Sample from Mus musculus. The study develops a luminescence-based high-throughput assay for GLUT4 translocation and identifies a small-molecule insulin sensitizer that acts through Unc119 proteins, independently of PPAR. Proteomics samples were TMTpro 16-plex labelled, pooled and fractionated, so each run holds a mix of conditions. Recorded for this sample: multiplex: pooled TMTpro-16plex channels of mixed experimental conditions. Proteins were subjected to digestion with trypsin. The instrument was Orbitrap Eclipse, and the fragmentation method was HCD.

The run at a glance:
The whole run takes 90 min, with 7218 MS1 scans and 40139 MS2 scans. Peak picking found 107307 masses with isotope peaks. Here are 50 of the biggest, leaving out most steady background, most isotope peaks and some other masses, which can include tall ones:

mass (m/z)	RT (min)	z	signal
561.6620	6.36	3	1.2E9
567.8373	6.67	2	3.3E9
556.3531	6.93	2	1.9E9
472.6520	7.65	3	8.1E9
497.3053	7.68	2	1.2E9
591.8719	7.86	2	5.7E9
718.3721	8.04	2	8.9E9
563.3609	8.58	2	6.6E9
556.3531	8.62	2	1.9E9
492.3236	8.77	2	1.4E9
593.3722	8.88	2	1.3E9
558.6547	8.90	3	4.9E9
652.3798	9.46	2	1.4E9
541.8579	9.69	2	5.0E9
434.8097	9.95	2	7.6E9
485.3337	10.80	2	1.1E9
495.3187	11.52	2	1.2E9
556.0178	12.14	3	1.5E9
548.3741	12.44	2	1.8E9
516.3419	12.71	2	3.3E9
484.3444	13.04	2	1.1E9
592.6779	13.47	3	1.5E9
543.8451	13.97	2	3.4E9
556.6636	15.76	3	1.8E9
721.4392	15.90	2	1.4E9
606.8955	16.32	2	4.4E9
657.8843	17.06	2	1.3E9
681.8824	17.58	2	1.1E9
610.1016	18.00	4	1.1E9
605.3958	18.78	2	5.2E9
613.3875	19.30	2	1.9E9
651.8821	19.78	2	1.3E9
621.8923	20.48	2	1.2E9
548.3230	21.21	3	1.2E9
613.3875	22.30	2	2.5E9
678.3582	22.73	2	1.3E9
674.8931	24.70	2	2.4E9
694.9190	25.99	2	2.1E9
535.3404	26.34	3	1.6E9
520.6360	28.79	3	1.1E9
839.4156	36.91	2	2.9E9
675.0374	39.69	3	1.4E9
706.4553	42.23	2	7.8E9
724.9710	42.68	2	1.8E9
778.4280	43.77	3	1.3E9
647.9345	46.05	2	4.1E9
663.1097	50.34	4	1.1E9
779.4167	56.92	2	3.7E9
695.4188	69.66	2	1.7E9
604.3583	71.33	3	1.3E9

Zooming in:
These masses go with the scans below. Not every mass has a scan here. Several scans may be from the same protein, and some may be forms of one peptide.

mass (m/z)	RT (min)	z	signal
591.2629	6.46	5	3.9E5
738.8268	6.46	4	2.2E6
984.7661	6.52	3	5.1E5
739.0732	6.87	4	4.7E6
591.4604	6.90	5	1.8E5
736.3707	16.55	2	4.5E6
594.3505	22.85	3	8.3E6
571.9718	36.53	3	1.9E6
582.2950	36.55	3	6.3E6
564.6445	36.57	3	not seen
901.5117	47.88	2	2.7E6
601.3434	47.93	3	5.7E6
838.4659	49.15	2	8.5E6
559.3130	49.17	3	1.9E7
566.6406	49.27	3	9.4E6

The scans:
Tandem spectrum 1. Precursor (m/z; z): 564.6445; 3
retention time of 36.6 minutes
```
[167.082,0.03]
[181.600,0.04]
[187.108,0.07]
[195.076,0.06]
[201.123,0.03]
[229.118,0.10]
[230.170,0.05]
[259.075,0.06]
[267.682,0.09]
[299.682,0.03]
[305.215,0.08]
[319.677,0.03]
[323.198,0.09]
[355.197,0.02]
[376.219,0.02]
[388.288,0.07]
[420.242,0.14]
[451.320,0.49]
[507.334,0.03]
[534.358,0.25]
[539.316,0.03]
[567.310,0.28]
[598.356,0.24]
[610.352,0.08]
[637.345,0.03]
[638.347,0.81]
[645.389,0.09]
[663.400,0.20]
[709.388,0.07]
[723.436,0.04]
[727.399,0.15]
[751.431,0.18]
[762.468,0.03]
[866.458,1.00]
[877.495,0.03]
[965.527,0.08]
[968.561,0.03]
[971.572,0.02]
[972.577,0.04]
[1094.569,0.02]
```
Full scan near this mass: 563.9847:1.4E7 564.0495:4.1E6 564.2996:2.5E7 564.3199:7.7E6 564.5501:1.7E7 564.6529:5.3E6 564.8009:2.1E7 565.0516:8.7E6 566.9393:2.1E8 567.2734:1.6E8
Interpreted peaks:
451.320: y1 +K[TMTpro]
598.356: y2 +M[Oxidation]
299.682: y2++
727.399: y3 +E
420.242: b1 +[TMTpro]-D
567.310: b2 +F
638.347: b3 +A
751.431: b4 +L
866.458: b5 +D
965.527: b6 +V
1094.569: b7 +E
534.358: y2-CH4SO
267.682: y2-CH4SO++
663.400: y3-CH4SO
709.388: y3-H2O
355.197: y3-H2O++
762.468: y4-CH4SO
877.495: y5-CH4SO
539.316: a2
610.352: a3
723.436: a4
201.123: internal LD-CO
229.118: internal LD
305.215: whole tag
Plausible peptides:
1. [TMTpro]-DFALDVEM[Oxidation]K[TMTpro] | 0.99
Source protein: Fibulin-2 (Fbln2, P37889)

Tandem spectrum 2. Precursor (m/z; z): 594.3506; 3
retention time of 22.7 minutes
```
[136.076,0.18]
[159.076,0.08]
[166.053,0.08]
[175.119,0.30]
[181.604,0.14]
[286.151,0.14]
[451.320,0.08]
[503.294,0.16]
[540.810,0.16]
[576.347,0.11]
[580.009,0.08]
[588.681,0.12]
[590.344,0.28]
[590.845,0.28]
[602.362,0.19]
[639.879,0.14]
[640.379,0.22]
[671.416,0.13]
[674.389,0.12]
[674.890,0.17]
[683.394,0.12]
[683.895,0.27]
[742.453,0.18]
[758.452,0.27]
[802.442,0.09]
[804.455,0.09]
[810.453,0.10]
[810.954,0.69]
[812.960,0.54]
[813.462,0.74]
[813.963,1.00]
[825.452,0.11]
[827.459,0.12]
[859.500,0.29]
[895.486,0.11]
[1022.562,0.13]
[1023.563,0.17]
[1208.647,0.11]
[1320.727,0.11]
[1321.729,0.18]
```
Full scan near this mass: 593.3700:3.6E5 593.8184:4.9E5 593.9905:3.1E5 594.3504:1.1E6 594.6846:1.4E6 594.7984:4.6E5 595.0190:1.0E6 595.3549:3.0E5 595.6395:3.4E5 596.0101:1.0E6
Interpreted peaks:
175.119: y1 +R
503.294: y4 +SLQ
602.362: y5 +V
758.452: y7 +GV
859.500: y8 +T
1022.562: y9 +Y
1320.727: y12 +LNA
540.810: b7++
590.344: b8++ +V
639.879: b9++ +V
683.394: b10++ +S
286.151: y2-NH3
671.416: b3-NH3
742.453: b4-NH3
674.389: b10-H2O++
136.076: imm Y
590.845: b8++ isotope
640.379: b9++ isotope
674.890: b10-H2O++ isotope
1023.563: y9 isotope
Plausible peptides:
1. [TMTpro]-RLNAYTGVVSLQR | 0.99
Source protein: Fibulin-2 (Fbln2, P37889)

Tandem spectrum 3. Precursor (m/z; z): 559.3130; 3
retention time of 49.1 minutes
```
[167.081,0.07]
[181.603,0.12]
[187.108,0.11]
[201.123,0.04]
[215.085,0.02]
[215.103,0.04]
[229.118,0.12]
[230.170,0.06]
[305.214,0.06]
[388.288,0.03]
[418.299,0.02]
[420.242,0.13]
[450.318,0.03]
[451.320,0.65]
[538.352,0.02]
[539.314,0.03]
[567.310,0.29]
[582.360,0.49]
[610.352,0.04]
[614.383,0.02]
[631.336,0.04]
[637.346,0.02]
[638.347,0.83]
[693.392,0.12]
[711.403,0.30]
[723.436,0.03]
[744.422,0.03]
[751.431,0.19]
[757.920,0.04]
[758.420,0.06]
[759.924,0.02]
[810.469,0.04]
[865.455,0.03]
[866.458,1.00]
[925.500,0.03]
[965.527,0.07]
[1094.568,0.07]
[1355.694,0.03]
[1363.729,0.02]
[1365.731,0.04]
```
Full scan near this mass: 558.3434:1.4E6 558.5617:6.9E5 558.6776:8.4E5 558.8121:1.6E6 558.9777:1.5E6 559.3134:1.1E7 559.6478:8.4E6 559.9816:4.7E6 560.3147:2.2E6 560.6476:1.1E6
Against scan 1, this peptide measures about 15.99 Da lighter. Recurring here: that scan's b1, b2, b3, b4, b5, b6, b7 and y1. Moved by the same mass: scan 1's y2 to 582.360, y3 to 711.403.
Interpreted peaks:
451.320: y1 +K[TMTpro]
582.360: y2 +M
711.403: y3 +E
810.469: y4 +V
925.500: y5 +D
420.242: b1 +[TMTpro]-D
567.310: b2 +F
638.347: b3 +A
751.431: b4 +L
866.458: b5 +D
965.527: b6 +V
1094.568: b7 +E
693.392: y3-H2O
539.314: a2
610.352: a3
723.436: a4
187.108: internal DV-CO
201.123: internal LD-CO
215.103: internal DV
229.118: internal LD
305.214: whole tag
Plausible peptides:
1. [TMTpro]-DFALDVEMK[TMTpro] | 0.99
Source protein: Fibulin-2 (Fbln2, P37889)

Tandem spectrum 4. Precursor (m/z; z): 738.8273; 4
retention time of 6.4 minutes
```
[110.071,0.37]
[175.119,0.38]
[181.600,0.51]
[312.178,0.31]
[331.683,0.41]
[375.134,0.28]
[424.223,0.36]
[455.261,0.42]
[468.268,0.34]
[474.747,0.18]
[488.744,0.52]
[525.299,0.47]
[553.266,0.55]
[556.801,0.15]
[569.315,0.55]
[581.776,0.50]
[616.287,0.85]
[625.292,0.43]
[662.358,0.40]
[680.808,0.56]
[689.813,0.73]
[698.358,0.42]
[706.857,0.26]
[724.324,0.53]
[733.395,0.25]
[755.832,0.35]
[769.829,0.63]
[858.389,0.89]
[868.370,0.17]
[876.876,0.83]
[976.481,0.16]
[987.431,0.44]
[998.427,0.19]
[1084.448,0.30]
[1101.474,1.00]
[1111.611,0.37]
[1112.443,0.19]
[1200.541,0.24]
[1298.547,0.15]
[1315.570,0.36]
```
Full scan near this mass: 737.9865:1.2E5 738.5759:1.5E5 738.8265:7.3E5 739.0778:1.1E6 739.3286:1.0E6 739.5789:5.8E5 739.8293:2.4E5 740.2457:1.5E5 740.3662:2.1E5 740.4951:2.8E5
Interpreted peaks:
175.119: y1 +R
312.178: y2 +H
468.268: y4 +GV
569.315: y5 +T
698.358: y6 +E
858.389: y7 +C[Carbamidomethyl]
987.431: y8 +E
1101.474: y9 +N
1200.541: y10 +V
1315.570: y11 +D
525.299: b2 +[TMTpro]-GY
662.358: b3 +H
331.683: b3++
733.395: b4 +A
424.223: b5++ +N
976.481: b6 +E
488.744: b6++
553.266: b7++ +E
581.776: b8++ +G
625.292: b9++ +S
689.813: b10++ +E
769.829: b11++ +C[Carbamidomethyl]
876.876: b13++ +VD
1084.448: y9-NH3
1298.547: y11-NH3
616.287: b9-H2O++
680.808: b10-H2O++
868.370: b13-NH3++
375.134: internal C[Carbamidomethyl]VD
110.071: imm H
Plausible peptides:
1. [TMTpro]-GYHANEEGSEC[Carbamidomethyl]VDVNEC[Carbamidomethyl]ETGVHR | 0.99
Source protein: Fibulin-2 (Fbln2, P37889)

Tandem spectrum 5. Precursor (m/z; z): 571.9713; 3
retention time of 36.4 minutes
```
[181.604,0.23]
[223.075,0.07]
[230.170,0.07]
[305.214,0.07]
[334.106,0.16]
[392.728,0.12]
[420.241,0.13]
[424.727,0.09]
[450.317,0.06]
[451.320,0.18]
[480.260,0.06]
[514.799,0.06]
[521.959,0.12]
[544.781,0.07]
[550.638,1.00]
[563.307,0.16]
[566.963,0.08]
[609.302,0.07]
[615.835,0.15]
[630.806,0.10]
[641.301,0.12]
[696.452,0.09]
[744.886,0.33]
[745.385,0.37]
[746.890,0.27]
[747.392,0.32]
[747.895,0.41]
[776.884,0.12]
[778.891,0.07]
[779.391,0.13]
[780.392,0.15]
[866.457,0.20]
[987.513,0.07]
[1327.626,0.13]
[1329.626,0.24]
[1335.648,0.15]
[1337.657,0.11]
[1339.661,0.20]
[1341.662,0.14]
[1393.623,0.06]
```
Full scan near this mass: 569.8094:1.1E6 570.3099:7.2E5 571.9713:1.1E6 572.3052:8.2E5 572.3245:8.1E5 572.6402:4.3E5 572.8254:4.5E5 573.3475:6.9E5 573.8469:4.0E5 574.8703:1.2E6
Interpreted peaks: no ion series assigned
Plausible peptides: none found

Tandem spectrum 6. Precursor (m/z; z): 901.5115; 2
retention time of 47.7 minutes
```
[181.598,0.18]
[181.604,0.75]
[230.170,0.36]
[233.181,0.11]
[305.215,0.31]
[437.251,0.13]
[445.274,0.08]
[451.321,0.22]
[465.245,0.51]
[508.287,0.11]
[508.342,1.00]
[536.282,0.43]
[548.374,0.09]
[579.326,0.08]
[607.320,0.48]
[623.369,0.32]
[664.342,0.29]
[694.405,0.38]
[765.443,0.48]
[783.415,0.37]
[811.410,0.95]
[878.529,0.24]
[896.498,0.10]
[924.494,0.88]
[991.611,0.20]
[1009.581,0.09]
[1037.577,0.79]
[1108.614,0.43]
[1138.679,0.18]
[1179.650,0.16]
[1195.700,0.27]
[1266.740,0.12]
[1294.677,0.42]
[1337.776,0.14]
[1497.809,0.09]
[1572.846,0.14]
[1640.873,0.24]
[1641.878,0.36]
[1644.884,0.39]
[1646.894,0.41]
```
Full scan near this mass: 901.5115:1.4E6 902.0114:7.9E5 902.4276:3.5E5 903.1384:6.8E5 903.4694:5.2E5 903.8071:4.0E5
Interpreted peaks:
451.321: y1 +K[TMTpro]
508.342: y2 +G
623.369: y3 +D
694.405: y4 +A
765.443: y5 +A
878.529: y6 +L
991.611: y7 +L
1138.679: y8 +F
1195.700: y9 +G
1266.740: y10 +A
1337.776: y11 +A
465.245: b1 +[TMTpro]-C[Carbamidomethyl]
536.282: b2 +A
607.320: b3 +A
664.342: b4 +G
811.410: b5 +F
924.494: b6 +L
1037.577: b7 +L
1108.614: b8 +A
1179.650: b9 +A
1294.677: b10 +D
437.251: a1
508.287: a2
579.326: a3
783.415: a5
896.498: a6
1009.581: a7
305.215: whole tag
Plausible peptides:
1. [TMTpro]-C[Carbamidomethyl]AAGFLLAADGK[TMTpro] | 0.99
Source protein: Fibulin-2 (Fbln2, P37889)

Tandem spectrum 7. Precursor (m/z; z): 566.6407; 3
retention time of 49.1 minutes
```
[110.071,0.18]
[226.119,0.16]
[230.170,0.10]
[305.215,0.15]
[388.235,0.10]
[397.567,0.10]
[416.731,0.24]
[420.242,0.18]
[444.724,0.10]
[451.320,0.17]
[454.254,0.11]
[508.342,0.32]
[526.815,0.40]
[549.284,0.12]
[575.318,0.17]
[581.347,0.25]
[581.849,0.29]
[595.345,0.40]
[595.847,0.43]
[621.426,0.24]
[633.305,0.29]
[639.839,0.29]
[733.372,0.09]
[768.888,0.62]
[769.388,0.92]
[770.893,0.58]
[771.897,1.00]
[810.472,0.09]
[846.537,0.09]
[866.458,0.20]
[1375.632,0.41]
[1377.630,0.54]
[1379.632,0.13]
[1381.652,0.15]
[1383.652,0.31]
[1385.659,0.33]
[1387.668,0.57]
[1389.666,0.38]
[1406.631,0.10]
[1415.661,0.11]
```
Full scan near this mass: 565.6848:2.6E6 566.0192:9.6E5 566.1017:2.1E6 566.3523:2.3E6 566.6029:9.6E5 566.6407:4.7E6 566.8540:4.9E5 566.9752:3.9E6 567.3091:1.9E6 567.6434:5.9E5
Interpreted peaks:
451.320: y1 +K[TMTpro]
416.731: y4++ +VE[Cation:Na]M
639.839: y8++
420.242: b1 +[TMTpro]-D
866.458: b5
305.215: whole tag
Plausible peptides:
1. [TMTpro]-DFALDVEMK[TMTpro] + a sodium ion in place of a proton (+21.982 Da) (site open) | 0.25
Source protein: Fibulin-2 (Fbln2, P37889), if the peptide is right

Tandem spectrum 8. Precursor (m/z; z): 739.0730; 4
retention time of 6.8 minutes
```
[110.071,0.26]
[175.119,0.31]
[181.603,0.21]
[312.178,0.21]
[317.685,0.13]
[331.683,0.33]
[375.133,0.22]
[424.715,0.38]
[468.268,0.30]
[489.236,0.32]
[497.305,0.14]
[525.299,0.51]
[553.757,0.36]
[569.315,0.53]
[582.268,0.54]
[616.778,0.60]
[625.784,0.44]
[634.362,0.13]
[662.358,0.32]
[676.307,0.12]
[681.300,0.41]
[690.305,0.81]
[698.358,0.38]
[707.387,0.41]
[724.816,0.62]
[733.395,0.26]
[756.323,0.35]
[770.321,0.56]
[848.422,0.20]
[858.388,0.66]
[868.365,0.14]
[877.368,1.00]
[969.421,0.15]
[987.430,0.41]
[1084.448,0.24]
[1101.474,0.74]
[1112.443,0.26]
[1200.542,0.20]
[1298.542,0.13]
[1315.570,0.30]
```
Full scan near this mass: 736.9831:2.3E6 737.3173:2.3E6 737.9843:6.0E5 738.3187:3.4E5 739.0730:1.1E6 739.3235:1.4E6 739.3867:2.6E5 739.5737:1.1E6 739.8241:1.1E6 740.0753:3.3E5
Compared with scan 4, this peptide measures about 0.98 Da heavier. Shared peaks include that scan's y4, y5, y6, y7, y8, y9, y10 and y11. Moved by the same mass, divided by the ion's charge: that scan's b5++ to 424.715, b6++ to 489.236, b7++ to 553.757, b8++ to 582.268, b9++ to 625.784.
Interpreted peaks:
175.119: y1 +R
312.178: y2 +H
468.268: y4 +GV
569.315: y5 +T
698.358: y6 +E
858.388: y7 +C[Carbamidomethyl]
987.430: y8 +E
1101.474: y9 +N
1200.542: y10 +V
1315.570: y11 +D
525.299: b2 +[TMTpro]-GY
662.358: b3 +H
331.683: b3++
733.395: b4 +A
848.422: b5 +N[Deamidated]
424.715: b5++
489.236: b6++ +E
553.757: b7++ +E
582.268: b8++ +G
625.784: b9++ +S
690.305: b10++ +E
770.321: b11++ +C[Carbamidomethyl]
877.368: b13++ +VD
969.421: y8-H2O
1084.448: y9-NH3
1298.542: y11-NH3
616.778: b9-H2O++
681.300: b10-H2O++
868.365: b13-H2O++
497.305: a2
634.362: a3
375.133: internal C[Carbamidomethyl]VD
110.071: imm H
Plausible peptides:
1. [TMTpro]-GYHAN[Deamidated]EEGSEC[Carbamidomethyl]VDVNEC[Carbamidomethyl]ETGVHR | 0.99
Source protein: Fibulin-2 (Fbln2, P37889)

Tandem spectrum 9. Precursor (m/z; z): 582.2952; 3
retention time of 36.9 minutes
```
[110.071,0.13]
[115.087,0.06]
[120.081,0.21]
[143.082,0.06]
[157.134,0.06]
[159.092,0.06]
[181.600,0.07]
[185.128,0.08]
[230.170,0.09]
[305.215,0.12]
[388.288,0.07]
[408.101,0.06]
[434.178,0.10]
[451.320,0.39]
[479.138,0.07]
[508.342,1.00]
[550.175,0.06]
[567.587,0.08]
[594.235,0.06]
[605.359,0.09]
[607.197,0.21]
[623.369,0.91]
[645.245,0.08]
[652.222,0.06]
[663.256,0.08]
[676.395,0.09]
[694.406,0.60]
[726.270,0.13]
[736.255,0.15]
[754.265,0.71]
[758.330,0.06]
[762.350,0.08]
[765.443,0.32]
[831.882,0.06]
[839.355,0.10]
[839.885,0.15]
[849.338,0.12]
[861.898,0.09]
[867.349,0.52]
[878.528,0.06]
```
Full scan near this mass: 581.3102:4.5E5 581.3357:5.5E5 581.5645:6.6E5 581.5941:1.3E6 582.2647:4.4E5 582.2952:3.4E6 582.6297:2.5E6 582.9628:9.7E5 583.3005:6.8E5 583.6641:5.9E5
Relative to scan 6, this peptide measures about 57.14 Da lighter. The peaks in common include that scan's y1, y2, y3, y4, y5 and y6. Moved by the same mass: that scan's b1 to 408.101 (b3 here), b2 to 479.138 (b4 here), b3 to 550.175 (b5 here), b4 to 607.197 (b6 here), b5 to 754.265 (b7 here).
Interpreted peaks:
451.320: y1 +K[TMTpro]
508.342: y2 +G
623.369: y3 +D
694.406: y4 +A
765.443: y5 +A
878.528: y6 +L
408.101: b3 +C[Carbamidomethyl]SC[Carbamidomethyl]
479.138: b4 +A
550.175: b5 +A
607.197: b6 +G
754.265: b7 +F
867.349: b8 +L
605.359: y3-H2O
676.395: y4-H2O
736.255: b7-H2O
849.338: b8-H2O
726.270: a7
839.355: a8
115.087: internal AA-CO
143.082: internal AA
157.134: internal LA-CO
185.128: internal LA
120.081: imm F
305.215: whole tag
Plausible peptides:
1. C[Carbamidomethyl]SC[Carbamidomethyl]AAGFLLAADGK[TMTpro] | 0.99
Source protein: Fibulin-2 (Fbln2, P37889)

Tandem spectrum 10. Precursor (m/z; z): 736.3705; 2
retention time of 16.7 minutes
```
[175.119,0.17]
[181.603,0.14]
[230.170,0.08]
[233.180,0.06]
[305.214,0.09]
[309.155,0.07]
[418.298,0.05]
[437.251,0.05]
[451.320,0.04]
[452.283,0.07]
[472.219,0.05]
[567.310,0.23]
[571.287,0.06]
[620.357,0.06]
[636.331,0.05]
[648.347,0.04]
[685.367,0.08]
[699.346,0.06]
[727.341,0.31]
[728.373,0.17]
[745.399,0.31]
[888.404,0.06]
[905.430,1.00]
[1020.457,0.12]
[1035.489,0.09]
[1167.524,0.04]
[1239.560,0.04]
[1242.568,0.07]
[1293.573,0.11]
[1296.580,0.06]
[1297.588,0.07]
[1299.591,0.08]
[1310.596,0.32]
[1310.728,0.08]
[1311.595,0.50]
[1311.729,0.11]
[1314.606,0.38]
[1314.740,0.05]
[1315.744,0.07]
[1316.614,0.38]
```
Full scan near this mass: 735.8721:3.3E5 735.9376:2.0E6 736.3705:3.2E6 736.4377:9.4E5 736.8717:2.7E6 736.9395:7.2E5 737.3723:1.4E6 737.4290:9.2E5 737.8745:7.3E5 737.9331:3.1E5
Interpreted peaks:
175.119: y1 +R
437.251: y3 +YV
648.347: y5 +PN
745.399: y6 +P
905.430: y7 +C[Carbamidomethyl]
1020.457: y8 +D
452.283: b1 +[TMTpro]-F
567.310: b2 +D
727.341: b3 +C[Carbamidomethyl]
1035.489: b6 +PPN
728.373: y6-NH3
888.404: y7-NH3
699.346: a3
309.155: internal PPN
472.219: internal PPNY
571.287: internal PPNYV
305.214: whole tag
Plausible peptides:
1. [TMTpro]-FDC[Carbamidomethyl]PPNYVR | 0.99
Source protein: Fibulin-2 (Fbln2, P37889)

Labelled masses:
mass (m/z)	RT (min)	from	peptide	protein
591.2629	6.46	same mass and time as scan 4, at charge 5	[TMTpro]-GYHANEEGSEC[Carbamidomethyl]VDVNEC[Carbamidomethyl]ETGVHR	Fbln2
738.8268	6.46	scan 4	[TMTpro]-GYHANEEGSEC[Carbamidomethyl]VDVNEC[Carbamidomethyl]ETGVHR	Fbln2
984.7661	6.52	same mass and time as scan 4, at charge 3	[TMTpro]-GYHANEEGSEC[Carbamidomethyl]VDVNEC[Carbamidomethyl]ETGVHR	Fbln2
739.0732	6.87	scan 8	[TMTpro]-GYHAN[Deamidated]EEGSEC[Carbamidomethyl]VDVNEC[Carbamidomethyl]ETGVHR	Fbln2
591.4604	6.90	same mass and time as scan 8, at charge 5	[TMTpro]-GYHAN[Deamidated]EEGSEC[Carbamidomethyl]VDVNEC[Carbamidomethyl]ETGVHR	Fbln2
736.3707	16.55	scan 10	[TMTpro]-FDC[Carbamidomethyl]PPNYVR	Fbln2
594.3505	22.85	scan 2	[TMTpro]-RLNAYTGVVSLQR	Fbln2
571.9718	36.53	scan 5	unknown	-
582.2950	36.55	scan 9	C[Carbamidomethyl]SC[Carbamidomethyl]AAGFLLAADGK[TMTpro]	Fbln2
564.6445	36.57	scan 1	[TMTpro]-DFALDVEM[Oxidation]K[TMTpro]	Fbln2
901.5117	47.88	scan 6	[TMTpro]-C[Carbamidomethyl]AAGFLLAADGK[TMTpro]	Fbln2
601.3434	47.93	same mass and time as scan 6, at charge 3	[TMTpro]-C[Carbamidomethyl]AAGFLLAADGK[TMTpro]	Fbln2
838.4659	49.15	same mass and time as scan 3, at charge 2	[TMTpro]-DFALDVEMK[TMTpro]	Fbln2
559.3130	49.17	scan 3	[TMTpro]-DFALDVEMK[TMTpro]	Fbln2
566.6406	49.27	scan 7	[TMTpro]-DFALDVEMK[TMTpro] plus a sodium ion in place of a proton (+21.982 Da), site not determined (only a guess)	Fbln2, if the peptide is right

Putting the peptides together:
- Scans 1, 2, 3, 4, 6, 8, 9 and 10: 6 peptides of Fibulin-2 (Fbln2, P37889). These scans cover residues 883-905, 963-976, 1091-1099, 1171-1183 and 1190-1198 of its 1221 residues. Scan 7 may belong here too.